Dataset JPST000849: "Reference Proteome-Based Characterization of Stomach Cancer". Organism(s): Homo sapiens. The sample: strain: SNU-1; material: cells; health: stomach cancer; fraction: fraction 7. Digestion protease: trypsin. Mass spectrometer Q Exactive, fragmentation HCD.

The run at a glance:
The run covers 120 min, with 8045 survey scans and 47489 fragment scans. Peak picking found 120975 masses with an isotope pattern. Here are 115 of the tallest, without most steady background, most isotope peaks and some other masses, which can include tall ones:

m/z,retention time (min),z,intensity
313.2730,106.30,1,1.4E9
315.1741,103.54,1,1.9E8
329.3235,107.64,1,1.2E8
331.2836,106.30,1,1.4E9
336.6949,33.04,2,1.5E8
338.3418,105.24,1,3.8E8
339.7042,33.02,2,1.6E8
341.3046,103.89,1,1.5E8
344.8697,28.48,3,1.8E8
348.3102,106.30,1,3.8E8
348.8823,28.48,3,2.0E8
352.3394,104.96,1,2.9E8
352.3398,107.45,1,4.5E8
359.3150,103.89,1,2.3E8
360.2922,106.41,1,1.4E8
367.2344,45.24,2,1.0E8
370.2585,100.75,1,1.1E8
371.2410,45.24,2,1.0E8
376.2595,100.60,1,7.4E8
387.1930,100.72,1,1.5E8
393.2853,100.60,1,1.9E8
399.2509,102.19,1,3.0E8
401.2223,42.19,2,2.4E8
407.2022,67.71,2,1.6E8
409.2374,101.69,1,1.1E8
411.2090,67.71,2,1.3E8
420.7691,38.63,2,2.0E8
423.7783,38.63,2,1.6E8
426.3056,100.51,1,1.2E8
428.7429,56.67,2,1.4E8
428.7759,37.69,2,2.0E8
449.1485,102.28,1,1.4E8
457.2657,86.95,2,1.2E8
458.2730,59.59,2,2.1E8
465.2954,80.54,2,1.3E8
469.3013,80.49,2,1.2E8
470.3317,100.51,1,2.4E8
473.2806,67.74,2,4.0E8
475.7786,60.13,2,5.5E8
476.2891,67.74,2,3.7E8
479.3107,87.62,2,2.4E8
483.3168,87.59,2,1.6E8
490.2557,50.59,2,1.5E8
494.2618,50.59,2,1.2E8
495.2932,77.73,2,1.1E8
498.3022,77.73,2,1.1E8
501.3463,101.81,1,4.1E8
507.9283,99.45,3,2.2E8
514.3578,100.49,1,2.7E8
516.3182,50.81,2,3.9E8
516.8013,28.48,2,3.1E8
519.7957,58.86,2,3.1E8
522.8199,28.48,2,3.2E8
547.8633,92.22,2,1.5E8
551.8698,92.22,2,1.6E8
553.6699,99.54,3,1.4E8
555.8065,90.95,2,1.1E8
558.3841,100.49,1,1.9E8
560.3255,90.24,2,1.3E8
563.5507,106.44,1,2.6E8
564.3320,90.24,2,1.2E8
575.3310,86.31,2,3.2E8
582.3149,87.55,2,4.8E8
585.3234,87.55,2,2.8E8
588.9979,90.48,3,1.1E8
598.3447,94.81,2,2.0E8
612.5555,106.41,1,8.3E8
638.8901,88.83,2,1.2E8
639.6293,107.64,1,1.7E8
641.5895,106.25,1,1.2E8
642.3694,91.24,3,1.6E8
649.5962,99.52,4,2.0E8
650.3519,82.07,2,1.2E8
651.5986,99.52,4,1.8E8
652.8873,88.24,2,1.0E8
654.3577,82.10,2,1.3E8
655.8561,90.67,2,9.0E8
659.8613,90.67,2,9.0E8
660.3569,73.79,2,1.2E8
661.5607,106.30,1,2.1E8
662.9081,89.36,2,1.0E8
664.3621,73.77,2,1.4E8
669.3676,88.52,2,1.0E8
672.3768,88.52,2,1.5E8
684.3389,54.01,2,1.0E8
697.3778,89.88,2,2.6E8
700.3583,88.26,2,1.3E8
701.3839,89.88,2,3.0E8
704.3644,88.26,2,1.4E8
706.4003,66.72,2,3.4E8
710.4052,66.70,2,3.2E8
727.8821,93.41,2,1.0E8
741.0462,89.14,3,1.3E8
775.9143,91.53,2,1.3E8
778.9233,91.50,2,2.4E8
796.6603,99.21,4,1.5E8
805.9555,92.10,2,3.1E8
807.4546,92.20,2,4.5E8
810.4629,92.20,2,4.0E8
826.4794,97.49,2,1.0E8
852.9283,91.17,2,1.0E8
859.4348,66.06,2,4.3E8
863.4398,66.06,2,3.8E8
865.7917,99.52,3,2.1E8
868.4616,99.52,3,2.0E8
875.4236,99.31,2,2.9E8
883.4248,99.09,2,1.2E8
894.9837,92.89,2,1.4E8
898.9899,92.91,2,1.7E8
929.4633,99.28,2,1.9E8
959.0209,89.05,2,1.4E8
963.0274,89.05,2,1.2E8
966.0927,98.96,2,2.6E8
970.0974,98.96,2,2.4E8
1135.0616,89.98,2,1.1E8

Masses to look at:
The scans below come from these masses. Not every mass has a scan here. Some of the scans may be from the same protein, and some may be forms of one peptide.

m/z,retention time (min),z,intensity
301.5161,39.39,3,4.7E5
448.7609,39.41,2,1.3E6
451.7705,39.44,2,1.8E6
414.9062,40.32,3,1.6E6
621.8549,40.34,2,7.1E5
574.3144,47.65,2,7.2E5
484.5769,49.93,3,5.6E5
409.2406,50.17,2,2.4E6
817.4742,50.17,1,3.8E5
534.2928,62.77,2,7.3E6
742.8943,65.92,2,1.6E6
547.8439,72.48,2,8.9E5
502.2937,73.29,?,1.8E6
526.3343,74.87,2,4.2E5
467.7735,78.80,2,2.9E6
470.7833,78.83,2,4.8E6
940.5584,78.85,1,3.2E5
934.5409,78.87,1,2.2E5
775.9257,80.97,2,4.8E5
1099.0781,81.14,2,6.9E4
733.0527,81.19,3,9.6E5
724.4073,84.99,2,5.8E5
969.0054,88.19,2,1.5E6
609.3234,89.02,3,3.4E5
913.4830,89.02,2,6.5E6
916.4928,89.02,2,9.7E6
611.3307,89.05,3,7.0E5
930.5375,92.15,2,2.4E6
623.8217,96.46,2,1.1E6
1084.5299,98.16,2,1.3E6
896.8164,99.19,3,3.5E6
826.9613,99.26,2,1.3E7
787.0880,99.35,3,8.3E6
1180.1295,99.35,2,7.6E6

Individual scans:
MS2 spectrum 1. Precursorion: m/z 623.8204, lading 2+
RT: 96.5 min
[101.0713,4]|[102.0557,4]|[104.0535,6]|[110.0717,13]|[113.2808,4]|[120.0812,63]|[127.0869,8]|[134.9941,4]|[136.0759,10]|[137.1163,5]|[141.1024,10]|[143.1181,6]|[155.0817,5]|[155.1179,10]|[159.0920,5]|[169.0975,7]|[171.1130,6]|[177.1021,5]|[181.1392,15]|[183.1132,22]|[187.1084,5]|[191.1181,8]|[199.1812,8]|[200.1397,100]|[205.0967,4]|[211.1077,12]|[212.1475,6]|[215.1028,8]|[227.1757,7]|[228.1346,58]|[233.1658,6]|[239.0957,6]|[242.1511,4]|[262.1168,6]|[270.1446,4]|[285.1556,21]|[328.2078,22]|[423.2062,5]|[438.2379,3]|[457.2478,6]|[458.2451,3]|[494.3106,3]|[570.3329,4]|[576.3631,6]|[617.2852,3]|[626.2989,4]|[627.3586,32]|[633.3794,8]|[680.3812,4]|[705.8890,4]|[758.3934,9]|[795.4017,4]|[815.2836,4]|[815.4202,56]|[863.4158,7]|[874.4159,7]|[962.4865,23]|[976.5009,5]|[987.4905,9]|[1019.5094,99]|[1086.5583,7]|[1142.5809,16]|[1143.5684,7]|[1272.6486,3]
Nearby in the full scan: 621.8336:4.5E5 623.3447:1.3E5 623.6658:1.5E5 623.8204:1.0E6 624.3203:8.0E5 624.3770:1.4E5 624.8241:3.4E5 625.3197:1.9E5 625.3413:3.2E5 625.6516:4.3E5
Marked peaks: 181.1392 (y1+ +R[Label:13C(6)]); 328.2078 (y2+ +F); 457.2478 (y3+ +E); 570.3329 (y4+ +I); 627.3586 (y5+ +G); 758.3934 (y6+ +M); 815.4202 (y7+ +G); 962.4865 (y8+ +F); 1019.5094 (y9+ +G); 228.1346 (b2+ +NL); 285.1556 (b3+ +G); 211.1077 (b2-NH3+); 200.1397 (a2+); 143.1181 (int LG-CO); 171.1130 (int LG); 177.1021 (int GF-CO); 205.0967 (int GF); 262.1168 (int GFG); 102.0557 (immonium E); 104.0535 (immonium M); 120.0812 (immonium F)
Suggested sequence: NLGFGMGIEFR[Label:13C(6)]
Certainty: 0.99
Close rivals: none

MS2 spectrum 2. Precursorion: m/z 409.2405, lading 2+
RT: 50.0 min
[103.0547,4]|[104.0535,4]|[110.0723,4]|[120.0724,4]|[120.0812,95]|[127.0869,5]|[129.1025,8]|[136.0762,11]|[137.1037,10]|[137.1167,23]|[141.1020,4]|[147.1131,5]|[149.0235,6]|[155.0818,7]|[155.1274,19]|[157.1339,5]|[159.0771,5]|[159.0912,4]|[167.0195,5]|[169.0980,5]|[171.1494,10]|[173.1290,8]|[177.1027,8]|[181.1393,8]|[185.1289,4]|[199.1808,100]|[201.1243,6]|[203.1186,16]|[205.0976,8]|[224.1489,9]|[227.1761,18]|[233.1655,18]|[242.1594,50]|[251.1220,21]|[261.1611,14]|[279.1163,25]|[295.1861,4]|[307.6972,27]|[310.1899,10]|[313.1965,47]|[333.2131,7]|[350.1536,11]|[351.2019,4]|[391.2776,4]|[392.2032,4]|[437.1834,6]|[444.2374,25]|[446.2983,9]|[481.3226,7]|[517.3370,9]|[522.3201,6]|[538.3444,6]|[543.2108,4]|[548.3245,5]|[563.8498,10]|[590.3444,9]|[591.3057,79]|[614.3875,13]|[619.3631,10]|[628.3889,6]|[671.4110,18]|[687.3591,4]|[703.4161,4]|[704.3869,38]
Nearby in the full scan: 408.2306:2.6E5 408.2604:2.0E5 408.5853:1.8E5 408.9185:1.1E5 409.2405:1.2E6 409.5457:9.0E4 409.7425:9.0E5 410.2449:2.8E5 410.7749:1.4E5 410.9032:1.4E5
Marked peaks: 155.1274 (y1+ +K[Label:13C(6)15N(2)]); 242.1594 (y2+ +S); 313.1965 (y3+ +A); 444.2374 (y4+ +M); 591.3057 (y5+ +F); 704.3869 (y6+ +I); 227.1761 (b2+ +II); 137.1167 (y1-H2O+); 224.1489 (y2-H2O+); 295.1861 (y3-H2O+); 687.3591 (y6-NH3+); 199.1808 (a2+); 159.0771 (int AS); 233.1655 (int IF-CO); 251.1220 (int FM-CO); 261.1611 (int IF); 279.1163 (int FM); 350.1536 (int FMA); 392.2032 (int IFM); 437.1834 (int FMAS); 104.0535 (immonium M); 120.0812 (immonium F)
Suggested sequence: IIFMASK[Label:13C(6)15N(2)]
Certainty: 0.99
Close rivals: none

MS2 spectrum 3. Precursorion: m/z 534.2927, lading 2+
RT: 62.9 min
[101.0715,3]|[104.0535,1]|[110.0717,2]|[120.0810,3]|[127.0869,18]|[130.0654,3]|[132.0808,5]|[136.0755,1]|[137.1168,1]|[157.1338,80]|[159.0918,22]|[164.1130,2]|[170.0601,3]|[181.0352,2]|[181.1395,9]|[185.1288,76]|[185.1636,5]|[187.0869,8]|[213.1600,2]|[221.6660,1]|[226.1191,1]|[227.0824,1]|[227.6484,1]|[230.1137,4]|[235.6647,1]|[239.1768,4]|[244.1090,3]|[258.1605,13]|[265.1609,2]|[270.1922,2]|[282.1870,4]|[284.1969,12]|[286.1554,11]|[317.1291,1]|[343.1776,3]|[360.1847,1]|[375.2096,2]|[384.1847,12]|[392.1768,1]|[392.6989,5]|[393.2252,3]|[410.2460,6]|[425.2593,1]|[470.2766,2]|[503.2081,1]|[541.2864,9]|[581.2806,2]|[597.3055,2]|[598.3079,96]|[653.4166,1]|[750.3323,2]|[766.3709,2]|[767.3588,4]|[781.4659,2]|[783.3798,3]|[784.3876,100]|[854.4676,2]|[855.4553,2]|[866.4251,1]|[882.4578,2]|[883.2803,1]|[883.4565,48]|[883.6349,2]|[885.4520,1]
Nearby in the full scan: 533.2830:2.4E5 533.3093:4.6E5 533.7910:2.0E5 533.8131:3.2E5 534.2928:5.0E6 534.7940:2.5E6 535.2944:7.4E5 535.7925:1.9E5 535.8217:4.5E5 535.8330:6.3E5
Marked peaks: 181.1395 (y1+ +R[Label:13C(6)]); 282.1870 (y2+ +T); 410.2460 (y3+ +Q); 541.2864 (y4+ +M); 598.3079 (y5+ +G); 784.3876 (y6+ +W); 392.6989 (y6++); 883.4565 (y7+ +V); 185.1288 (b2+ +AI); 284.1969 (b3+ +V); 470.2766 (b4+ +W); 164.1130 (y1-NH3+); 265.1609 (y2-NH3+); 581.2806 (y5-NH3+); 766.3709 (y6-H2O+); 767.3588 (y6-NH3+); 384.1847 (y6-NH3++); 866.4251 (y7-NH3+); 157.1338 (a2+); 185.1636 (int IV-CO); 213.1600 (int IV); 230.1137 (int QT); 244.1090 (int WG); 258.1605 (int VW-CO); 286.1554 (int VW); 317.1291 (int GMQ); 343.1776 (int VWG); 503.2081 (int WGMQ); 101.0715 (immonium Q); 104.0535 (immonium M); 159.0918 (immonium W)
Suggested sequence: AIVWGMQTR[Label:13C(6)]
Certainty: 0.99
Close rivals: none

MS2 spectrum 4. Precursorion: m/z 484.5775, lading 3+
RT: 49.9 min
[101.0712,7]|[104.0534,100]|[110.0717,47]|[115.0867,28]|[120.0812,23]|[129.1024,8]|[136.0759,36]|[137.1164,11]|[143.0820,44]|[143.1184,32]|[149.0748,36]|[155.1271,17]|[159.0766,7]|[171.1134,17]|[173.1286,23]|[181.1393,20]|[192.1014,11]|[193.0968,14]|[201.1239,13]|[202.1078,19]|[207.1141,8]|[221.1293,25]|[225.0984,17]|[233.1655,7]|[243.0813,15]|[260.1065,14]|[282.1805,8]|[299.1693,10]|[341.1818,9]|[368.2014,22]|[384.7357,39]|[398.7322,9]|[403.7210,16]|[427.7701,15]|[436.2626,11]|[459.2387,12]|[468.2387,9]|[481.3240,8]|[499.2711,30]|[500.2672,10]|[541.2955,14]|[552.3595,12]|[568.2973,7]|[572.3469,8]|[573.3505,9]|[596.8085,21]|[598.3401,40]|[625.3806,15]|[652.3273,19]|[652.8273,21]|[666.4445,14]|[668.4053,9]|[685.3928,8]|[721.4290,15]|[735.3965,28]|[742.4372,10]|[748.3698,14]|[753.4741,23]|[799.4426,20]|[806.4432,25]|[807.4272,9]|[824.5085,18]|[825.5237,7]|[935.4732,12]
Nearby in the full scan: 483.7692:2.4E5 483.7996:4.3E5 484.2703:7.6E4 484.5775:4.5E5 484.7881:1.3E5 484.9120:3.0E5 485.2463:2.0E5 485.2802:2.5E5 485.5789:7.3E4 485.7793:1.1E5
Marked peaks: 181.1393 (y1+ +R[Label:13C(6)]); 499.2711 (y4+ +NGF); 598.3401 (y5+ +V); 735.3965 (y6+ +H); 368.2014 (y6++); 806.4432 (y7+ +A); 403.7210 (y7++); 935.4732 (y8+ +E); 468.2387 (y8++); 568.2973 (y10++ +SL); 596.8085 (y11++ +G); 260.1065 (b2+ +MQ); 459.2387 (y8-H2O++); 652.3273 (y12-NH3++); 243.0813 (b2-NH3+); 101.0712 (immonium Q); 104.0534 (immonium M); 110.0717 (immonium H); 120.0812 (immonium F); 652.8273 (y12-NH3++ 13C)
Suggested sequence: MQGSLEAHVNGFR[Label:13C(6)]
Certainty: 0.99
Close rivals: none

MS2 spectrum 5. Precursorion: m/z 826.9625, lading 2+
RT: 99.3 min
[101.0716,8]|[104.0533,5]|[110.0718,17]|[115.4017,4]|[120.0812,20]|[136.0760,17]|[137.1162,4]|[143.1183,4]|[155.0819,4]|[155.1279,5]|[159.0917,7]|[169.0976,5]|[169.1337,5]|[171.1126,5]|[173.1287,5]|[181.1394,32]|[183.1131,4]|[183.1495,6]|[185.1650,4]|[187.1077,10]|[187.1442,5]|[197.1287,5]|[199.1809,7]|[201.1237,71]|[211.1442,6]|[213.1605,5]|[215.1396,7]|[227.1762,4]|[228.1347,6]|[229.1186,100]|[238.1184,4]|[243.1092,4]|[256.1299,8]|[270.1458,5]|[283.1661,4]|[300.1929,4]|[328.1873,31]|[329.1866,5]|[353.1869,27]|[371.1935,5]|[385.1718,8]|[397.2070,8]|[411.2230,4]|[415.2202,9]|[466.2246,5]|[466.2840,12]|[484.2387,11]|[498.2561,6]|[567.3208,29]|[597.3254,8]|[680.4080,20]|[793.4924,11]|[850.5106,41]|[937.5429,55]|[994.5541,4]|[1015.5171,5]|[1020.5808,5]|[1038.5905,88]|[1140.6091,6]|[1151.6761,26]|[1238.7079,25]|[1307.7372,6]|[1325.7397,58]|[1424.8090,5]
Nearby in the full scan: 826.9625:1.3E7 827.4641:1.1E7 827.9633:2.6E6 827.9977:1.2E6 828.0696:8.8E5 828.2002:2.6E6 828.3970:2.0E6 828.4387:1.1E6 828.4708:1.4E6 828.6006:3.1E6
Marked peaks: 181.1394 (y1+ +R[Label:13C(6)]); 353.1869 (y3+ +GD); 567.3208 (y5+ +TI); 680.4080 (y6+ +L); 793.4924 (y7+ +L); 850.5106 (y8+ +G); 937.5429 (y9+ +S); 1038.5905 (y10+ +T); 1151.6761 (y11+ +L); 1238.7079 (y12+ +S); 1325.7397 (y13+ +S); 1424.8090 (y14+ +V); 229.1186 (b2+ +DL); 328.1873 (b3+ +V); 415.2202 (b4+ +S); 1020.5808 (y10-H2O+); 1307.7372 (y13-H2O+); 397.2070 (b4-H2O+); 484.2387 (b5-H2O+); 597.3254 (b6-H2O+); 201.1237 (a2+); 300.1929 (a3+); 143.1183 (int GL-CO); 169.0976 (int VS-H2O); 171.1126 (int GL); 185.1650 (int LV-CO); 187.1077 (int VS); 187.1442 (int LT-CO); 197.1287 (int LT-H2O); 199.1809 (int LL-CO); 213.1605 (int LV); 215.1396 (int LT); 227.1762 (int LL)
Suggested sequence: DLVSSLTSGLLTIGDR[Label:13C(6)]
Certainty: 0.99
Close rivals: none

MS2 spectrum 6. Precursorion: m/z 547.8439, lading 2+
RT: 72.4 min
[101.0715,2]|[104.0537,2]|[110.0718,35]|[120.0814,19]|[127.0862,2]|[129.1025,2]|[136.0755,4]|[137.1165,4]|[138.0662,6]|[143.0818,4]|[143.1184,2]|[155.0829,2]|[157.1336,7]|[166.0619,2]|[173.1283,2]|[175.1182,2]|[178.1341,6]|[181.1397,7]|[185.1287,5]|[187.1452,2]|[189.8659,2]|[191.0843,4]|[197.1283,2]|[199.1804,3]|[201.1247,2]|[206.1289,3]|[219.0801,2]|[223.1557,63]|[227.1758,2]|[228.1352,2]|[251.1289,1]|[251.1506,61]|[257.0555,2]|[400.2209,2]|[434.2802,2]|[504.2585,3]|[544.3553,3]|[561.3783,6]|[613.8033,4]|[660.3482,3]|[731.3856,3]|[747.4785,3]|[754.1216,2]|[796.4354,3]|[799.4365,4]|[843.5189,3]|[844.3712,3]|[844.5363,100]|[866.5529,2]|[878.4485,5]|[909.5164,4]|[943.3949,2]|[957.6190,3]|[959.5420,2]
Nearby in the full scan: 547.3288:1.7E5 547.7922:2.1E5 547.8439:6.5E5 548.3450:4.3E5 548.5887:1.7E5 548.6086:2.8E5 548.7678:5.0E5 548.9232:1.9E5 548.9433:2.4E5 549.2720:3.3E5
Marked peaks: 181.1397 (y1+ +R[Label:13C(6)]); 561.3783 (y5+); 747.4785 (y7+ +SV); 844.5363 (y8+ +P); 957.6190 (y9+ +L); 251.1506 (b2+ +HL); 544.3553 (y5-NH3+); 223.1557 (a2+); 127.0862 (int PG-CO); 155.0829 (int PG); 197.1283 (int VP); 199.1804 (int LL-CO); 227.1758 (int LL); 110.0718 (immonium H)
Suggested sequence: HLPSVPGLLR[Label:13C(6)]
Certainty: 0.98
Close rivals: none

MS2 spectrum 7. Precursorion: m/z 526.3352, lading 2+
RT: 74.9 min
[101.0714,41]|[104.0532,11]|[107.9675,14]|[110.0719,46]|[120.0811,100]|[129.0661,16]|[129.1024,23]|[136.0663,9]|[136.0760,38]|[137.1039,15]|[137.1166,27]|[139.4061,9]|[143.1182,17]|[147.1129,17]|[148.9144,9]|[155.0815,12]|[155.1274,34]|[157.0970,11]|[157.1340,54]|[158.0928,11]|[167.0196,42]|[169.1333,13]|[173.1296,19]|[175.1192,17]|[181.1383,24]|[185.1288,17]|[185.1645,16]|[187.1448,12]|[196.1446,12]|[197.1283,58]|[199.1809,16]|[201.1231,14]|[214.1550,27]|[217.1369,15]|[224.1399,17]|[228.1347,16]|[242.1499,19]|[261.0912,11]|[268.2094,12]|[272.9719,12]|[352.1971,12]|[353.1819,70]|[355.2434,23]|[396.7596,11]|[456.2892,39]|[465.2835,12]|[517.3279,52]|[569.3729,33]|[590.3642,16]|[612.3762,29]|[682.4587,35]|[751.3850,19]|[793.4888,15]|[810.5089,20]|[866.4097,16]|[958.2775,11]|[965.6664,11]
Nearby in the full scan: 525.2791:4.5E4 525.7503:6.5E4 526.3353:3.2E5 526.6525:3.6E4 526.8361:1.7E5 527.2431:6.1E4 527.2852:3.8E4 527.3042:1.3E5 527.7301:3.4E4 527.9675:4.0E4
Marked peaks: 155.1274 (y1+ +K[Label:13C(6)15N(2)]); 268.2094 (y2+ +L); 355.2434 (y3+ +S); 456.2892 (y4+ +T); 569.3729 (y5+ +I); 682.4587 (y6+ +L); 810.5089 (y7+ +Q); 242.1499 (b2+ +QL); 137.1166 (y1-H2O+); 793.4888 (y7-NH3+); 396.7596 (y7-H2O++); 224.1399 (b2-H2O+); 352.1971 (b3-H2O+); 353.1819 (b3-NH3+); 465.2835 (b4-H2O+); 101.0714 (a1+); 214.1550 (a2+); 517.3279 (precursor-H2O++)
Suggested sequence: QLQLITSLK[Label:13C(6)15N(2)]
Certainty: 0.99
Close rivals: none

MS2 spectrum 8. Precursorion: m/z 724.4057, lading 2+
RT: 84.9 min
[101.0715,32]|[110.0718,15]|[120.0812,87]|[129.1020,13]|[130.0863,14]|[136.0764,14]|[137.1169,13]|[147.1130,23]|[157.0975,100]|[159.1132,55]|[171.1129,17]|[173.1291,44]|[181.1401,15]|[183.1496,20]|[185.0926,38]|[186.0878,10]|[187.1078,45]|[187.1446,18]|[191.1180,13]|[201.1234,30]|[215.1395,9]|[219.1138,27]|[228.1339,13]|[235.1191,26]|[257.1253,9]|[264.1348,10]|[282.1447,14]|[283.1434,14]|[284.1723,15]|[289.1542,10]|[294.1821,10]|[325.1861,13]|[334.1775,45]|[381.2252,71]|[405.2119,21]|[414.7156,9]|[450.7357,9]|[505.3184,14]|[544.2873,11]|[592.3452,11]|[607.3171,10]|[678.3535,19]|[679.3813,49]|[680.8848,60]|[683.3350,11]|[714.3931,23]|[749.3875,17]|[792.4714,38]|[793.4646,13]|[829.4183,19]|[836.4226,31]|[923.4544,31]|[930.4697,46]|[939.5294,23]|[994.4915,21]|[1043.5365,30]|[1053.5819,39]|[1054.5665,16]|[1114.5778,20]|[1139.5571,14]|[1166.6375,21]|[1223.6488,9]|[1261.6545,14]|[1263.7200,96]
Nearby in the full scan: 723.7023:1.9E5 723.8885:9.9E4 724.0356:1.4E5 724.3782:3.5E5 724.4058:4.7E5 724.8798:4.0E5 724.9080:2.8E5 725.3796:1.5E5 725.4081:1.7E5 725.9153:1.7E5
Marked peaks: 181.1401 (y1+ +R[Label:13C(6)]); 505.3184 (y4+ +PVQ); 592.3452 (y5+ +S); 679.3813 (y6+ +S); 792.4714 (y7+ +L); 939.5294 (y8+ +F); 1053.5819 (y9+ +N); 1263.7200 (y11+ +PL); 680.8848 (y12++ +P); 185.0926 (b2+ +SP); 282.1447 (b3+ +P); 264.1348 (b3-H2O+); 157.0975 (a2+); 325.1861 (int PLN); 101.0715 (immonium Q); 120.0812 (immonium F)
Suggested sequence: SPPLNFLSSPVQR[Label:13C(6)]
Certainty: 0.99
Close rivals: none

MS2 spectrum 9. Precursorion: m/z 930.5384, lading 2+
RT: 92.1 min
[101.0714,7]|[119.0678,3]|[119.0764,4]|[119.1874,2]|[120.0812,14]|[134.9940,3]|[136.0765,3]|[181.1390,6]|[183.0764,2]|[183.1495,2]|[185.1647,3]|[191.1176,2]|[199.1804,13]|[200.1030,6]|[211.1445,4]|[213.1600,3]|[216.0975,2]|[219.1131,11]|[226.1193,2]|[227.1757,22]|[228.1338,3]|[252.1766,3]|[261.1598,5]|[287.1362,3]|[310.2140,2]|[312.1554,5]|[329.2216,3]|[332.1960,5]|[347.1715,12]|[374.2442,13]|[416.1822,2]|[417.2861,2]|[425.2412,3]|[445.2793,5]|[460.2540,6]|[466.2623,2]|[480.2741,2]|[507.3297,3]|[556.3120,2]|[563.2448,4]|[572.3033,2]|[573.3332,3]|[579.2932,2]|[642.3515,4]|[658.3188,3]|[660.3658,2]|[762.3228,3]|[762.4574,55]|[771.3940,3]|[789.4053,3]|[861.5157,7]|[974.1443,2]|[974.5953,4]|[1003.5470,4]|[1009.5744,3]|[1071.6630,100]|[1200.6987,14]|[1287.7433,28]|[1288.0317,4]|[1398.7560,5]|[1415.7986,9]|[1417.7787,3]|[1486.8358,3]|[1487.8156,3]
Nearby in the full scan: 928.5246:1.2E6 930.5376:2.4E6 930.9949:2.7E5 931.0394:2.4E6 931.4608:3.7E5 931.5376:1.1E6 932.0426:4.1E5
Marked peaks: 181.1390 (y1+ +R[Label:13C(6)]); 252.1766 (y2+ +A); 507.3297 (y5+ +AAL); 762.4574 (y8+ +PSA); 861.5157 (y9+ +V); 974.5953 (y10+ +L); 1071.6630 (y11+ +P); 1200.6987 (y12+ +E); 1287.7433 (y13+ +S); 1415.7986 (y14+ +Q); 1486.8358 (y15+ +A); 227.1757 (b2+ +IL); 374.2442 (b3+ +F); 445.2793 (b4+ +A); 573.3332 (b5+ +Q); 660.3658 (b6+ +S); 789.4053 (b7+ +E); 1398.7560 (y14-NH3+); 556.3120 (b5-NH3+); 642.3515 (b6-H2O+); 771.3940 (b7-H2O+); 199.1804 (a2+); 417.2861 (a4+); 183.1495 (int PL-CO); 185.1647 (int LV-CO); 191.1176 (int FA-CO); 200.1030 (int AQ); 211.1445 (int PL); 213.1600 (int LV); 216.0975 (int QS); 219.1131 (int FA); 261.1598 (int LF); 287.1362 (int AQS); 310.2140 (int PLV); 332.1960 (int LFA); 347.1715 (int FAQ); 460.2540 (int LFAQ); 101.0714 (immonium Q); 120.0812 (immonium F)
Suggested sequence: ILFAQSEPLVPSAAALAR[Label:13C(6)]
Certainty: 0.99
Close rivals: none

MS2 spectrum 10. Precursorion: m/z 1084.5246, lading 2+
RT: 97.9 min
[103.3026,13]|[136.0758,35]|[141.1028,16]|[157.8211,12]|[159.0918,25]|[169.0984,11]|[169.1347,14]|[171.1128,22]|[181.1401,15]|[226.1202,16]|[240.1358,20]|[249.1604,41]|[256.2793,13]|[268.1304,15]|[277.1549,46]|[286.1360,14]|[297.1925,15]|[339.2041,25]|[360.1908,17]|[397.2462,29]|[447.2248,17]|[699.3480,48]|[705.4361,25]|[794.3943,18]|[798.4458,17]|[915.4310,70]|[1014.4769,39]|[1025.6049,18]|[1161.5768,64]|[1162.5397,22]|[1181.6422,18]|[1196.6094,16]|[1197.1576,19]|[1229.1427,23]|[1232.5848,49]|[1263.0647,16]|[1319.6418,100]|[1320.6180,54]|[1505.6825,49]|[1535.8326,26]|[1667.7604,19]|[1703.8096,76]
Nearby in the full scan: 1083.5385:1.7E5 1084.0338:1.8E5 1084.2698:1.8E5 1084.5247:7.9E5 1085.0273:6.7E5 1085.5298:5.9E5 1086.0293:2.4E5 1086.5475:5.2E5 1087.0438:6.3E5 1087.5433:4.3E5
Marked peaks: 181.1401 (y1+ +R[Label:13C(6)]); 339.2041 (y3+ +SA); 699.3480 (y6+ +SSW); 915.4310 (y8+ +TD); 1014.4769 (y9+ +V); 1161.5768 (y10+ +F); 1232.5848 (y11+ +A); 1319.6418 (y12+ +S); 1505.6825 (y13+ +W); 1703.8096 (y15+ +PT); 277.1549 (b2+ +IY); 360.1908 (b3-H2O+); 447.2248 (b4-H2O+); 249.1604 (a2+); 136.0758 (immonium Y); 159.0918 (immonium W)
Suggested sequence: IYTSPTWSAFVTDSSWSAR[Label:13C(6)]
Certainty: 0.99
Close rivals: none

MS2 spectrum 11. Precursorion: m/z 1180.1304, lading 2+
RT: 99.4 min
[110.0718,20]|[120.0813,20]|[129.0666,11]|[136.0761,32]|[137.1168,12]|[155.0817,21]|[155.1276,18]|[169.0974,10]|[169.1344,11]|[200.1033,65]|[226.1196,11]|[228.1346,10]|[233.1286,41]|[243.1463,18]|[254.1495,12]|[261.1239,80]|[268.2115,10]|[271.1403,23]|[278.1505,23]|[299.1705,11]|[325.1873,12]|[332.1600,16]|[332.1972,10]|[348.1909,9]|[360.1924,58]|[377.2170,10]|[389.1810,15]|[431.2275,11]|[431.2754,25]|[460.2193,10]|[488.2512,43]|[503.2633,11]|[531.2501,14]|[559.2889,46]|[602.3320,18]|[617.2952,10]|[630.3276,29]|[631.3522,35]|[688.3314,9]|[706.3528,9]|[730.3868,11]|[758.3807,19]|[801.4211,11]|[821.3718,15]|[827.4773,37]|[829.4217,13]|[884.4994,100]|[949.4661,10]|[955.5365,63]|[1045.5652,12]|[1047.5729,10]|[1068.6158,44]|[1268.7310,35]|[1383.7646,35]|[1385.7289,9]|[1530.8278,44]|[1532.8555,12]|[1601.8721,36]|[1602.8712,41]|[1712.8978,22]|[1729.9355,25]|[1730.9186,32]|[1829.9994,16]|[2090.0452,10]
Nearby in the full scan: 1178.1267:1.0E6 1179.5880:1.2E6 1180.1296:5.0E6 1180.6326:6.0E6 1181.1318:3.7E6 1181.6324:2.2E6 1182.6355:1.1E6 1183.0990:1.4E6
Marked peaks: 155.1276 (y1+ +K[Label:13C(6)15N(2)]); 268.2115 (y2+ +L); 431.2754 (y3+ +Y); 631.3522 (y5+ +AE); 827.4773 (y7+ +PV); 884.4994 (y8+ +G); 955.5365 (y9+ +A); 1068.6158 (y10+ +L); 1268.7310 (y12+ +SL); 1383.7646 (y13+ +D); 1530.8278 (y14+ +F); 1601.8721 (y15+ +A); 1729.9355 (y16+ +Q); 129.0666 (b2+ +AG); 200.1033 (b3+ +A); 271.1403 (b4+ +A); 531.2501 (b6+ +PY); 630.3276 (b7+ +V); 758.3807 (b8+ +Q); 829.4217 (b9+ +A); 137.1168 (y1-H2O+); 1712.8978 (y16-NH3+); 243.1463 (a4+); 503.2633 (a6+); 602.3320 (a7+); 730.3868 (a8+); 801.4211 (a9+); 155.0817 (int GP); 169.0974 (int AP); 226.1196 (int AGP); 228.1346 (int VQ); 233.1286 (int PY-CO); 254.1495 (int GPV); 261.1239 (int PY); 299.1705 (int VQA); 325.1873 (int AGPV); 332.1600 (int APY); 360.1924 (int PYV); 431.2275 (int APYV); 488.2512 (int PYVQ); 559.2889 (int PYVQA); 706.3528 (int PYVQAF); 120.0813 (immonium F); 136.0761 (immonium Y); 1602.8712 (y15+ 13C)
Suggested sequence: AGAAPYVQAFDSLLAGPVAEYLK[Label:13C(6)15N(2)]
Certainty: 0.99
Close rivals: none

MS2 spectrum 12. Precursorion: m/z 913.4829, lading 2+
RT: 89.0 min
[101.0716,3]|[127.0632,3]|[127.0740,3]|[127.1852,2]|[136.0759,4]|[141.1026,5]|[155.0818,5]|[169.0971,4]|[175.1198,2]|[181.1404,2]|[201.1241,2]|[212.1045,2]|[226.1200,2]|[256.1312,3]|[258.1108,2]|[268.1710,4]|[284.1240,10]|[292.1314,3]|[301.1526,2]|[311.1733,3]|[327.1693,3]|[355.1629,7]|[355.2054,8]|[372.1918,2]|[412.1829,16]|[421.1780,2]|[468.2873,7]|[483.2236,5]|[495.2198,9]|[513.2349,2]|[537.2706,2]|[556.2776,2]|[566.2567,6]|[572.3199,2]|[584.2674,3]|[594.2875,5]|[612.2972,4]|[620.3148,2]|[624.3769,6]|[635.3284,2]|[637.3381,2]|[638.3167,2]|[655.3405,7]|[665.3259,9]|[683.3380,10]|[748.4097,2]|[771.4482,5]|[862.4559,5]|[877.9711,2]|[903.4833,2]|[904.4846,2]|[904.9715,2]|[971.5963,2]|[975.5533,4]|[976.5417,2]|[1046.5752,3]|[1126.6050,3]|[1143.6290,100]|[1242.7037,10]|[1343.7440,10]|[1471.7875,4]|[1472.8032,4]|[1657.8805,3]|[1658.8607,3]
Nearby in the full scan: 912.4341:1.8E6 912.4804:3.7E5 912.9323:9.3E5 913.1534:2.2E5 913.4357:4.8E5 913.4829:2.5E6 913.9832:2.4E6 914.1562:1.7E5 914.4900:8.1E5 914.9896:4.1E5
Marked peaks: 175.1198 (y1+ +R); 635.3284 (y5+); 748.4097 (y6+ +L); 862.4559 (y7+ +N); 975.5533 (y8+ +L); 1046.5752 (y9+ +A); 1143.6290 (y10+ +P); 572.3199 (y10++); 1242.7037 (y11+ +V); 1343.7440 (y12+ +T); 1471.7875 (y13+ +Q); 1657.8805 (y15+ +GE); 877.9711 (y16++ +P); 169.0971 (b2+ +AP); 226.1200 (b3+ +G); 355.1629 (b4+ +E); 483.2236 (b5+ +Q); 584.2674 (b6+ +T); 683.3380 (b7+ +V); 1126.6050 (y10-NH3+); 566.2567 (b6-H2O+); 665.3259 (b7-H2O+); 141.1026 (a2+); 327.1693 (a4+); 556.2776 (a6+); 655.3405 (a7+); 904.4846 (precursor-H2O++); 904.9715 (precursor-NH3++); 155.0818 (int PG); 201.1241 (int TV); 258.1108 (int EQ); 284.1240 (int PGE); 412.1829 (int PGEQ); 513.2349 (int PGEQT); 612.2972 (int PGEQTV); 101.0716 (immonium Q); 1472.8032 (y13+ 13C)
Suggested sequence: APGEQTVPALNLQNAFR
Certainty: 0.99
Close rivals: none

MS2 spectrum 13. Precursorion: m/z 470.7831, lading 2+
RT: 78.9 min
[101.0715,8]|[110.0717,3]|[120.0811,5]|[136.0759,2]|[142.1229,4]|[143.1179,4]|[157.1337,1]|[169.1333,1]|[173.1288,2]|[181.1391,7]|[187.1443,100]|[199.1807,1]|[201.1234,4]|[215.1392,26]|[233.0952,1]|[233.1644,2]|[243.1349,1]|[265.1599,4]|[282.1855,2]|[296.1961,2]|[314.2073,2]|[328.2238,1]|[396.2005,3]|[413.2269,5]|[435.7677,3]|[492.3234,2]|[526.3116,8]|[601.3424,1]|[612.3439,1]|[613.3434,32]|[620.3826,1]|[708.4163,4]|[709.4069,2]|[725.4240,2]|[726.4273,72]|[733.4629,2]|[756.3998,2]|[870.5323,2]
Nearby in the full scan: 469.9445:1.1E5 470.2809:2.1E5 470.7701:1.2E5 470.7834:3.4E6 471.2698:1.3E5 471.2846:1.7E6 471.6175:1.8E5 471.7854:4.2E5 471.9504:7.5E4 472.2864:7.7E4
Marked peaks: 181.1391 (y1+ +R[Label:13C(6)]); 282.1855 (y2+ +T); 413.2269 (y3+ +M); 526.3116 (y4+ +L); 613.3434 (y5+ +S); 726.4273 (y6+ +L); 215.1392 (b2+ +TI); 328.2238 (b3+ +L); 265.1599 (y2-NH3+); 396.2005 (y3-NH3+); 708.4163 (y6-H2O+); 709.4069 (y6-NH3+); 187.1443 (a2+); 173.1288 (int LS-CO); 201.1234 (int LS); 233.0952 (int MT); 296.1961 (int ILS-H2O); 314.2073 (int ILS)
Suggested sequence: TILSLMTR[Label:13C(6)]
Certainty: 0.99
Close rivals: none

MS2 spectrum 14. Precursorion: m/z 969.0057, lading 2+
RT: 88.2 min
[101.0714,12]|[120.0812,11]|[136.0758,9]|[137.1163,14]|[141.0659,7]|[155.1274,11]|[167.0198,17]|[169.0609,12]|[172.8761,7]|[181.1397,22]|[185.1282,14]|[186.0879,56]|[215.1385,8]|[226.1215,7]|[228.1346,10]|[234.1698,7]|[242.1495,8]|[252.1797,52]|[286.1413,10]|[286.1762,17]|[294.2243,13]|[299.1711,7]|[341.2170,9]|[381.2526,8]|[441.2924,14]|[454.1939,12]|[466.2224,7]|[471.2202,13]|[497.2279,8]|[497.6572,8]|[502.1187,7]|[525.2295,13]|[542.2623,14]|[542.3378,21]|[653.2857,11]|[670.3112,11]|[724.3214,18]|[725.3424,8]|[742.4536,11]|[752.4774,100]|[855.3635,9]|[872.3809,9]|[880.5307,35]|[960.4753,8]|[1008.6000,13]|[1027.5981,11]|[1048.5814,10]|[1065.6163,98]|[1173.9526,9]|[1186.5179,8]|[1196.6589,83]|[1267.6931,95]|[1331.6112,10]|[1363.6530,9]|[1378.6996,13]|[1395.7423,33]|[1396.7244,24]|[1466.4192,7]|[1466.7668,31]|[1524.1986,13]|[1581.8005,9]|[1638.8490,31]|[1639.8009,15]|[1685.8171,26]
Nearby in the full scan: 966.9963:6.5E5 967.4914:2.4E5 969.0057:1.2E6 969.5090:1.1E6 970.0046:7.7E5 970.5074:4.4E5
Marked peaks: 181.1397 (y1+ +R[Label:13C(6)]); 294.2243 (y2+ +L); 441.2924 (y3+ +F); 542.3378 (y4+ +T); 752.4774 (y6+ +PI); 880.5307 (y7+ +Q); 1008.6000 (y8+ +Q); 1065.6163 (y9+ +G); 1196.6589 (y10+ +M); 1267.6931 (y11+ +A); 1395.7423 (y12+ +Q); 1466.7668 (y13+ +A); 1581.8005 (y14+ +D); 1638.8490 (y15+ +G); 186.0879 (b2+ +AN); 299.1711 (b3+ +I); 471.2202 (b5+ +GD); 542.2623 (b6+ +A); 670.3112 (b7+ +Q); 872.3809 (b9+ +AM); 1048.5814 (y9-NH3+); 1378.6996 (y12-NH3+); 169.0609 (b2-NH3+); 454.1939 (b5-NH3+); 525.2295 (b6-NH3+); 653.2857 (b7-NH3+); 724.3214 (b8-NH3+); 855.3635 (b9-NH3+); 960.4753 (precursor-NH3++); 215.1385 (int IT); 228.1346 (int NI); 286.1413 (int IGD); 101.0714 (immonium Q); 120.0812 (immonium F)
Suggested sequence: ANIGDAQAMGQQPITFLR[Label:13C(6)]
Certainty: 0.99
Close rivals: none

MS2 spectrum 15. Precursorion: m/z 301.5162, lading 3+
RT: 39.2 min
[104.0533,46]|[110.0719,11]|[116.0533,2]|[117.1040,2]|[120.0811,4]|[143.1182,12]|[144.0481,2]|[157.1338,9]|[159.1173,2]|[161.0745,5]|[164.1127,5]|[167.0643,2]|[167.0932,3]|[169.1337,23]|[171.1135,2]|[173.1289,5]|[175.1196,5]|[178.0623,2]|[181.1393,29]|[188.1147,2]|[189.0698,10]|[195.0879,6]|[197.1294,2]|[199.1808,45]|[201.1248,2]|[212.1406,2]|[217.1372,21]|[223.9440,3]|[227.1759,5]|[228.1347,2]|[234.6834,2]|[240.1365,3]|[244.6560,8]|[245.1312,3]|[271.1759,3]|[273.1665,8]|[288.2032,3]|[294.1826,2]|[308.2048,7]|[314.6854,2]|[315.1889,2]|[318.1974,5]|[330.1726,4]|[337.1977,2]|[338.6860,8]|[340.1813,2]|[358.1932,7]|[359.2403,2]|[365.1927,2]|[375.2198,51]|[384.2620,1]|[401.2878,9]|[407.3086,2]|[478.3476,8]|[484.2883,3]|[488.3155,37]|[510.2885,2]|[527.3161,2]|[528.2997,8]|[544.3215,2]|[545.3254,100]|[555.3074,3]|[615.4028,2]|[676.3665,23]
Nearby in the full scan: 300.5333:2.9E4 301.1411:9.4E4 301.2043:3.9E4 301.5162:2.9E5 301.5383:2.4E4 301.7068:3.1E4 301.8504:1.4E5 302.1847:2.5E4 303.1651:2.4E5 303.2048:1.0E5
Marked peaks: 181.1393 (y1+ +R[Label:13C(6)]); 318.1974 (y2+ +H); 375.2198 (y3+ +G); 188.1147 (y3++); 244.6560 (y4++ +I); 545.3254 (y5+ +G); 273.1665 (y5++); 676.3665 (y6+ +M); 338.6860 (y6++); 227.1759 (b2+ +LI); 164.1127 (y1-NH3+); 358.1932 (y3-NH3+); 528.2997 (y5-NH3+); 330.1726 (y6-NH3++); 199.1808 (a2+); 143.1182 (int GI-CO); 161.0745 (int MG-CO); 167.0932 (int GH-CO); 171.1135 (int GI); 189.0698 (int MG); 195.0879 (int GH); 217.1372 (int IM-CO); 228.1347 (int GIG); 245.1312 (int IM); 365.1927 (int GIGH); 104.0533 (immonium M); 110.0719 (immonium H)
Suggested sequence: LIMGIGHR[Label:13C(6)]
Certainty: 0.99
Close rivals: none

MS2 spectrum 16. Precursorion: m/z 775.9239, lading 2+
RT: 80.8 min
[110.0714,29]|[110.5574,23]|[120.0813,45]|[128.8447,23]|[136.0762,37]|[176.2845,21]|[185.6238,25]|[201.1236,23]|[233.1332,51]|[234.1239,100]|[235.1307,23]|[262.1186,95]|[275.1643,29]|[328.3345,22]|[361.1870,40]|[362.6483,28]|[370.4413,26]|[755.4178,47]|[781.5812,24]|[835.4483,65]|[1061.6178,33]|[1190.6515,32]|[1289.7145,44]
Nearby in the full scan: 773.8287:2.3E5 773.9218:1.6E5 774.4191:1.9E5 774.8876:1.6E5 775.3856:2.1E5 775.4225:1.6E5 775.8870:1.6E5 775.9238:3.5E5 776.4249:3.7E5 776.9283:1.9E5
Marked peaks: 835.4483 (y7+); 1061.6178 (y9+ +LI); 1190.6515 (y10+ +E); 1289.7145 (y11+ +V); 262.1186 (b2+ +NF); 361.1870 (b3+ +V); 234.1239 (a2+); 201.1236 (int IS); 110.0714 (immonium H); 120.0813 (immonium F)
Suggested sequence: NFVELISHQQLSK[Label:13C(6)15N(2)]
Certainty: 0.75
Close rivals: none

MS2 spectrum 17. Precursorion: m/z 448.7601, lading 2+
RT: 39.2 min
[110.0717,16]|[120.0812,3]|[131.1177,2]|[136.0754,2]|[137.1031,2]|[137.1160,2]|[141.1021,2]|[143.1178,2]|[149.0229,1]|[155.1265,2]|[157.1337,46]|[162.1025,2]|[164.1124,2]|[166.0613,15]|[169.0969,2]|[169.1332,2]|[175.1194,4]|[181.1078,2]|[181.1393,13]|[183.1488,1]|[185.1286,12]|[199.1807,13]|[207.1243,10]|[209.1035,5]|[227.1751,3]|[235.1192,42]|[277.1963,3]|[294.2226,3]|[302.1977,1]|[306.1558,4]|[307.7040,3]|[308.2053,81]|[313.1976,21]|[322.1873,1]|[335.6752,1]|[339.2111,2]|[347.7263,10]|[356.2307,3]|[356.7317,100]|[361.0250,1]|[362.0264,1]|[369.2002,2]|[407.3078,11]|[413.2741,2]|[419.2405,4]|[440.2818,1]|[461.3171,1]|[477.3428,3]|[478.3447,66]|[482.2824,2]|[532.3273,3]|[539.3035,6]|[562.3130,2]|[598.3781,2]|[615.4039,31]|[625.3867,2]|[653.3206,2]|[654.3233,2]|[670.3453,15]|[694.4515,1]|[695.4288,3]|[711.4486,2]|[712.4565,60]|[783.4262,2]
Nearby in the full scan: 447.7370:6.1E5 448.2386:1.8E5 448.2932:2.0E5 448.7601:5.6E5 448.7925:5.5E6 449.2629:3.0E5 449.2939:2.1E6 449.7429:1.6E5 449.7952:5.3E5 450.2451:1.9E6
Against scan 15, the neutral mass is about 6.02 Da lighter. Recurring here: that scan's b2+. Shifted by that mass, divided by the ion's charge: scan 15's y1+ to 175.1194, y3+ to 369.2002, y5+ to 539.3035, y6+ to 670.3453, y6++ to 335.6752.
Marked peaks: 175.1194 (y1+ +R); 369.2002 (y3+ +GH); 482.2824 (y4+ +I); 539.3035 (y5+ +G); 670.3453 (y6+ +M); 335.6752 (y6++); 783.4262 (y7+ +I); 227.1751 (b2+ +LI); 653.3206 (y6-NH3+); 199.1807 (a2+); 110.0717 (immonium H)
Suggested sequence: LIMGIGHR
Certainty: 0.90
Close rivals: none

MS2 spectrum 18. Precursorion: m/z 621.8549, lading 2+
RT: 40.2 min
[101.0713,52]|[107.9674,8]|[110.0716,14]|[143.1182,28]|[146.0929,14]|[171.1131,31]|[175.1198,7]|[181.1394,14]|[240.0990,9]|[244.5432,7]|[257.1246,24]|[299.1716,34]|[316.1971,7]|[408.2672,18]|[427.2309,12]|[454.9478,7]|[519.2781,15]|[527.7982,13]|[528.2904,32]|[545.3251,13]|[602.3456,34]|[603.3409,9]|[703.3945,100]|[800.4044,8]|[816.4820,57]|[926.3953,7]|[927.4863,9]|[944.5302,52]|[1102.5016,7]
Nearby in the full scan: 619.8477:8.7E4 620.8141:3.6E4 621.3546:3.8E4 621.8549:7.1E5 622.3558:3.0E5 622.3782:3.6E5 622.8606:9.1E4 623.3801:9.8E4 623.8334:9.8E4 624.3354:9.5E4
Marked peaks: 181.1394 (y1+ +R[Label:13C(6)]); 408.2672 (y4+ +GGL); 545.3251 (y5+ +H); 602.3456 (y6+ +G); 703.3945 (y7+ +T); 816.4820 (y8+ +I); 944.5302 (y9+ +Q); 171.1131 (b2+ +GL); 299.1716 (b3+ +Q); 427.2309 (b4+ +Q); 527.7982 (y10-H2O++); 143.1182 (a2+); 257.1246 (int QQ); 101.0713 (immonium Q); 110.0716 (immonium H)
Suggested sequence: GLQQITGHGGLR[Label:13C(6)]
Certainty: 0.99
Close rivals: none

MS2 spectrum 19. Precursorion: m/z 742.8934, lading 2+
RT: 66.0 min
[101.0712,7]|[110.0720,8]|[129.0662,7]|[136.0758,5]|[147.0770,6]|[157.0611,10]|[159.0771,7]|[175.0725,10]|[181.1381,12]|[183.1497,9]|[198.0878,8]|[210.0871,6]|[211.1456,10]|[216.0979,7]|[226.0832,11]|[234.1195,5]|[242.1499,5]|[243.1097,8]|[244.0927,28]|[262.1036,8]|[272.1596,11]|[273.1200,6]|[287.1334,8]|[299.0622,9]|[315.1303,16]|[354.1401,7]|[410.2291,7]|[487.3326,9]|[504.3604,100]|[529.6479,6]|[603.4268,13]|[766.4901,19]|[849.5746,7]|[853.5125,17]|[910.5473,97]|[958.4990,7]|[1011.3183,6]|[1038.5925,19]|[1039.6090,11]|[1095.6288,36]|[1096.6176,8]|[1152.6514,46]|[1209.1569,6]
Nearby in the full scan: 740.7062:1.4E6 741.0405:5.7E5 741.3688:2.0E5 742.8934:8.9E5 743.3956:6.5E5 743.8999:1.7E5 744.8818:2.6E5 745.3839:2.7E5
Marked peaks: 181.1381 (y1+ +R[Label:13C(6)]); 504.3604 (y4+ +PLL); 603.4268 (y5+ +V); 766.4901 (y6+ +Y); 853.5125 (y7+ +S); 910.5473 (y8+ +G); 1038.5925 (y9+ +Q); 1095.6288 (y10+ +G); 1152.6514 (y11+ +G); 175.0725 (b2+ +SS); 262.1036 (b3+ +S); 487.3326 (y4-NH3+); 157.0611 (b2-H2O+); 244.0927 (b3-H2O+); 315.1303 (b4-H2O+); 147.0770 (a2+); 129.0662 (int AG); 159.0771 (int SA); 183.1497 (int PL-CO); 198.0878 (int SAG-H2O); 211.1456 (int PL); 216.0979 (int SAG); 243.1097 (int GGQ); 273.1200 (int QGS); 101.0712 (immonium Q); 136.0758 (immonium Y)
Suggested sequence: SSSAGGQGSYVPLLR[Label:13C(6)]
Certainty: 0.99
Close rivals: none

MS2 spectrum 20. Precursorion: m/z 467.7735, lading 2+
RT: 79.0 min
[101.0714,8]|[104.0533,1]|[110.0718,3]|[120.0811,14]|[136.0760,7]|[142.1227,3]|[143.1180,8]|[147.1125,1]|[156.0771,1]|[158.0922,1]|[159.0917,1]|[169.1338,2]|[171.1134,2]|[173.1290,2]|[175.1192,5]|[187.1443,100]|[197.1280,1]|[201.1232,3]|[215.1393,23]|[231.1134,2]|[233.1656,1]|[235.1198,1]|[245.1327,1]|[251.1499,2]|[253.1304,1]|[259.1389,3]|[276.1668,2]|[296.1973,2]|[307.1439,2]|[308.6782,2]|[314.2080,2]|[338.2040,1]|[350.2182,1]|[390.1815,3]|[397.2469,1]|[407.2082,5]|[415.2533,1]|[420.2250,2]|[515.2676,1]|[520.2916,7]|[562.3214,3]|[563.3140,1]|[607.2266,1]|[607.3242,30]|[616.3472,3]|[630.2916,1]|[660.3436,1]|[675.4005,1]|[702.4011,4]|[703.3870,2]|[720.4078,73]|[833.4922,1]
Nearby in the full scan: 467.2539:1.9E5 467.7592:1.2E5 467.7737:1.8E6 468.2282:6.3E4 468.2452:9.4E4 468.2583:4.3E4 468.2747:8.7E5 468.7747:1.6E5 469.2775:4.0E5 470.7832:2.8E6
Against scan 13, the neutral mass is about 6.02 Da lighter. Recurring here: that scan's b2+. Shifted by that mass: scan 13's y1+ to 175.1192, y2+ to 276.1668, y3+ to 407.2082, y4+ to 520.2916, y5+ to 607.3242.
Marked peaks: 175.1192 (y1+ +R); 276.1668 (y2+ +T); 407.2082 (y3+ +M); 520.2916 (y4+ +L); 607.3242 (y5+ +S); 720.4078 (y6+ +L); 833.4922 (y7+ +I); 215.1393 (b2+ +TI); 415.2533 (b4+ +LS); 158.0922 (y1-NH3+); 259.1389 (y2-NH3+); 390.1815 (y3-NH3+); 702.4011 (y6-H2O+); 703.3870 (y6-NH3+); 197.1280 (b2-H2O+); 397.2469 (b4-H2O+); 187.1443 (a2+); 173.1290 (int LS-CO); 201.1232 (int LS); 245.1327 (int LM); 296.1973 (int ILS-H2O); 314.2080 (int ILS); 104.0533 (immonium M)
Suggested sequence: TILSLMTR
Certainty: 0.99
Close rivals: none

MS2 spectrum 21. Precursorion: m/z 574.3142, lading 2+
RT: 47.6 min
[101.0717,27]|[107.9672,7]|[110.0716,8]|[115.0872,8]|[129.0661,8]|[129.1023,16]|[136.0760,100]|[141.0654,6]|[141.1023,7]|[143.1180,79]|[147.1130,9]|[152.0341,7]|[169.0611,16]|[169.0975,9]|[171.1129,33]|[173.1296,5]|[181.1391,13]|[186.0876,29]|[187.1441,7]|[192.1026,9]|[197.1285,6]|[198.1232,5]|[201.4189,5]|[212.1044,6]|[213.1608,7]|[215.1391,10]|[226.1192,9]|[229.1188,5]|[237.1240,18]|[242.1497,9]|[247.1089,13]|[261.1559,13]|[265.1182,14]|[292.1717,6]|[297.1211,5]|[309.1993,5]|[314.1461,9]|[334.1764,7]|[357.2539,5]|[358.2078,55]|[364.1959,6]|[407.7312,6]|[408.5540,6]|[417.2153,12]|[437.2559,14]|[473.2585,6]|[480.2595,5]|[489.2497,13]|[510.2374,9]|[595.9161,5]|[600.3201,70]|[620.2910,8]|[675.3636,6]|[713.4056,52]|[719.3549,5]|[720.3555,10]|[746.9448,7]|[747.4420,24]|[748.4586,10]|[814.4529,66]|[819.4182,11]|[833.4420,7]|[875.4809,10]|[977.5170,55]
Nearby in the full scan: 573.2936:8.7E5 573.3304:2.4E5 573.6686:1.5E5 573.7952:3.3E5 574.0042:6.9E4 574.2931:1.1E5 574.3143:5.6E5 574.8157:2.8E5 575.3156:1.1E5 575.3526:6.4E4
Marked peaks: 181.1391 (y1+ +R[Label:13C(6)]); 309.1993 (y2+ +Q); 437.2559 (y3+ +Q); 600.3201 (y4+ +Y); 713.4056 (y5+ +L); 814.4529 (y6+ +T); 407.7312 (y6++); 977.5170 (y7+ +Y); 171.1129 (b2+ +AV); 334.1764 (b3+ +Y); 292.1717 (y2-NH3+); 480.2595 (y7-H2O++); 417.2153 (b4-H2O+); 143.1180 (a2+); 187.1441 (int TL-CO); 197.1285 (int TL-H2O); 215.1391 (int TL); 237.1240 (int YT-CO); 247.1089 (int YT-H2O); 265.1182 (int YT); 101.0717 (immonium Q); 136.0760 (immonium Y)
Suggested sequence: AVYTLYQQR[Label:13C(6)]
Certainty: 0.99
Close rivals: none

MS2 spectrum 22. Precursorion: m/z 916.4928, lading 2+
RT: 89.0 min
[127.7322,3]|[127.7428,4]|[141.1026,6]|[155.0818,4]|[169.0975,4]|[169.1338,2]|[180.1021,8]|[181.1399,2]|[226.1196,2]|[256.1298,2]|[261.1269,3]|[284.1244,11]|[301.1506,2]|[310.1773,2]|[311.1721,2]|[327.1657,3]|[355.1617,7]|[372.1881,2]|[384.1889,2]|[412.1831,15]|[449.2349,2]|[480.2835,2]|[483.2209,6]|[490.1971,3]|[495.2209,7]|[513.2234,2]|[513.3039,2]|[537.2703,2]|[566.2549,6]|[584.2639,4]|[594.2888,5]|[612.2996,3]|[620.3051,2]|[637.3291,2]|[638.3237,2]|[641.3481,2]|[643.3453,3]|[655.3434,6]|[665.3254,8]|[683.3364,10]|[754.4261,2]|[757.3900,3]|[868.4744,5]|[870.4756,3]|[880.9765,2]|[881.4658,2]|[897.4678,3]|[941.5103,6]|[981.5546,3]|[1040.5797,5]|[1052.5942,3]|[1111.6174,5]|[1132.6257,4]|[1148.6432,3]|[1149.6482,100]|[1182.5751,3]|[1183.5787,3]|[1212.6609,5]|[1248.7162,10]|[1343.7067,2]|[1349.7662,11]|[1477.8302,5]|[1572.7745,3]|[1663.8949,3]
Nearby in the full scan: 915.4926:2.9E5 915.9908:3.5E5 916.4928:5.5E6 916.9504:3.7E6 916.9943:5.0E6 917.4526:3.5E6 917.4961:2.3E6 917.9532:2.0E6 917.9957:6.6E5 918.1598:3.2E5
Against scan 12, this peptide measures about 6.02 Da heavier. Recurring here: scan 12's b2+, b3+, b4+, b5+, b6+ and b7+. Shifted by that mass: that scan's y1+ to 181.1399, y5+ to 641.3481, y6+ to 754.4261, y7+ to 868.4744, y8+ to 981.5546.
Marked peaks: 181.1399 (y1+ +R[Label:13C(6)]); 641.3481 (y5+); 754.4261 (y6+ +L); 868.4744 (y7+ +N); 981.5546 (y8+ +L); 1052.5942 (y9+ +A); 1149.6482 (y10+ +P); 1248.7162 (y11+ +V); 1349.7662 (y12+ +T); 1477.8302 (y13+ +Q); 1663.8949 (y15+ +GE); 880.9765 (y16++ +P); 169.0975 (b2+ +AP); 226.1196 (b3+ +G); 355.1617 (b4+ +E); 483.2209 (b5+ +Q); 584.2639 (b6+ +T); 683.3364 (b7+ +V); 1132.6257 (y10-NH3+); 566.2549 (b6-H2O+); 665.3254 (b7-H2O+); 141.1026 (a2+); 327.1657 (a4+); 655.3434 (a7+); 155.0818 (int PG); 284.1244 (int PGE); 412.1831 (int PGEQ); 612.2996 (int PGEQTV)
Suggested sequence: APGEQTVPALNLQNAFR[Label:13C(6)]
Certainty: 0.99
Close rivals: none

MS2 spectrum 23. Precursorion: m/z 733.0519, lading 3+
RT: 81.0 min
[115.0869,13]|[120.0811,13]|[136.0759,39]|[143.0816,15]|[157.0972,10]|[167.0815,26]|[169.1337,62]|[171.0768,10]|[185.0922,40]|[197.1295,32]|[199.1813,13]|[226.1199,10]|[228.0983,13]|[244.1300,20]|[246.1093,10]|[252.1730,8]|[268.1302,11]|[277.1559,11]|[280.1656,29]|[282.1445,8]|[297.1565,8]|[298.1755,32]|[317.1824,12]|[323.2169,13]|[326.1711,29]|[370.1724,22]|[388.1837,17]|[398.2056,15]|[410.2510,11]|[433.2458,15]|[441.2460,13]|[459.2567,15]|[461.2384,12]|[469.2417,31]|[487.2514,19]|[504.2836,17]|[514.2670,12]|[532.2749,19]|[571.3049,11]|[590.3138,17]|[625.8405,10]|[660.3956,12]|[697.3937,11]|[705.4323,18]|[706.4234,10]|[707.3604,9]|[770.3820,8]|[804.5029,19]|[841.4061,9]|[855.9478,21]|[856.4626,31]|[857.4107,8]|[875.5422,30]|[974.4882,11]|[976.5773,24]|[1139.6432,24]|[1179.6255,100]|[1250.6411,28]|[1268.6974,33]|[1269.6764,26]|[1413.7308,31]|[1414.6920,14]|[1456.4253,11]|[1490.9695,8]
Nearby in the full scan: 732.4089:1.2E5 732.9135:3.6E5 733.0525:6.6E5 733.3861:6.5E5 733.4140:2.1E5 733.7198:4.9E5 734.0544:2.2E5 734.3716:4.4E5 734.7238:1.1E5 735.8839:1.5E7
Marked peaks: 323.2169 (y3+ +PAK[Label:13C(6)15N(2)]); 410.2510 (y4+ +S); 660.3956 (y6+ +HL); 1179.6255 (y11+); 590.3138 (y11++); 1250.6411 (y12+ +A); 625.8405 (y12++); 1413.7308 (y13+ +Y); 707.3604 (y13++); 855.9478 (y16++ +PSI); 143.0816 (b2+ +AA); 244.1300 (b3+ +T); 388.1837 (b5+ +SG); 487.2514 (b6+ +V); 226.1199 (b3-H2O+); 370.1724 (b5-H2O+); 469.2417 (b6-H2O+); 115.0869 (a2+); 459.2567 (a6+); 228.0983 (int TSG-H2O); 246.1093 (int TSG); 280.1656 (int PSI-H2O); 298.1755 (int PSI); 461.2384 (int PSIY); 532.2749 (int PSIYA); 136.0759 (immonium Y)
Suggested sequence: AATSGVPSIYAPSTYAHLSPAK[Label:13C(6)15N(2)]
Certainty: 0.90
Close rivals: none

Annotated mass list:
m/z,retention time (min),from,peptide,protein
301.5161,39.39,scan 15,LIMGIGHR[Label:13C(6)],ACLY
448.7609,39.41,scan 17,LIMGIGHR,ACLY
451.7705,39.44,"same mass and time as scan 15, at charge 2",LIMGIGHR[Label:13C(6)],ACLY
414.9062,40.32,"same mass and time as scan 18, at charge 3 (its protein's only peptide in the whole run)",GLQQITGHGGLR[Label:13C(6)],NDUFA12 (rests on one peptide)
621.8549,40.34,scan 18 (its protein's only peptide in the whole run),GLQQITGHGGLR[Label:13C(6)],NDUFA12 (rests on one peptide)
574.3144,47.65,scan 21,AVYTLYQQR[Label:13C(6)],TEX10
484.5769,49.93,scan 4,MQGSLEAHVNGFR[Label:13C(6)],SUPT16H
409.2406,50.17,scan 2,IIFMASK[Label:13C(6)15N(2)],SUPT16H
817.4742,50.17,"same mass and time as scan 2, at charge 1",IIFMASK[Label:13C(6)15N(2)],SUPT16H
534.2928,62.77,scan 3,AIVWGMQTR[Label:13C(6)],ACLY
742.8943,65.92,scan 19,SSSAGGQGSYVPLLR[Label:13C(6)],LSR
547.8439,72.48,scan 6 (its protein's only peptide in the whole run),HLPSVPGLLR[Label:13C(6)],MAOB (rests on one peptide)
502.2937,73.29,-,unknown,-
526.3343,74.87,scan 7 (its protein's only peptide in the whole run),QLQLITSLK[Label:13C(6)15N(2)],SHTN1 (rests on one peptide)
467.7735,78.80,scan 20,TILSLMTR,ACLY
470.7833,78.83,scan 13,TILSLMTR[Label:13C(6)],ACLY
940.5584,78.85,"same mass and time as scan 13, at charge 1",TILSLMTR[Label:13C(6)],ACLY
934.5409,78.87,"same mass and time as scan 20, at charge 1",TILSLMTR,ACLY
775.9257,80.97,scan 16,NFVELISHQQLSK[Label:13C(6)15N(2)] (uncertain),"TEX10, if the peptide is right"
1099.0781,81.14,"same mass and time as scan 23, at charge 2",AATSGVPSIYAPSTYAHLSPAK[Label:13C(6)15N(2)],LSR
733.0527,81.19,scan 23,AATSGVPSIYAPSTYAHLSPAK[Label:13C(6)15N(2)],LSR
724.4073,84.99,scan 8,SPPLNFLSSPVQR[Label:13C(6)],XPO4
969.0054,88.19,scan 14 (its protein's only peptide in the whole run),ANIGDAQAMGQQPITFLR[Label:13C(6)],GPT2 (rests on one peptide)
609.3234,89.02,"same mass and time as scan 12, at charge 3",APGEQTVPALNLQNAFR,SUPT16H
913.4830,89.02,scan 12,APGEQTVPALNLQNAFR,SUPT16H
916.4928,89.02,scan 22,APGEQTVPALNLQNAFR[Label:13C(6)],SUPT16H
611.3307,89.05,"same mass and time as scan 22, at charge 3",APGEQTVPALNLQNAFR[Label:13C(6)],SUPT16H
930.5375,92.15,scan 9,ILFAQSEPLVPSAAALAR[Label:13C(6)],FAM83H
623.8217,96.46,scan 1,NLGFGMGIEFR[Label:13C(6)],SUPT16H
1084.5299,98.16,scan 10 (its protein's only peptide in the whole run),IYTSPTWSAFVTDSSWSAR[Label:13C(6)],LGALS3BP (rests on one peptide)
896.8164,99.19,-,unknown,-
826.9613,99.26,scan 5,DLVSSLTSGLLTIGDR[Label:13C(6)],ACLY
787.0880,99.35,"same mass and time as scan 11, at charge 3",AGAAPYVQAFDSLLAGPVAEYLK[Label:13C(6)15N(2)],CAP1
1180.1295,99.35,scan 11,AGAAPYVQAFDSLLAGPVAEYLK[Label:13C(6)15N(2)],CAP1

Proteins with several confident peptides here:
- Scans 1, 2, 4, 12 and 22: 4 peptides of FACT complex subunit SPT16 (SUPT16H, Q9Y5B9). These scans cover residues 73-79, 347-357, 607-623 and 676-688 of its 1047 residues.
- Scans 3, 5, 13, 15, 17 and 20: 4 peptides of ATP-citrate synthase (ACLY, P53396). These scans cover residues 322-329, 499-507, 919-934 and 969-976 of its 1101 residues.
- Scans 19 and 23: 2 peptides of Lipolysis-stimulated lipoprotein receptor (LSR, Q86X29). These scans cover residues 314-335 and 363-377 of its 649 residues.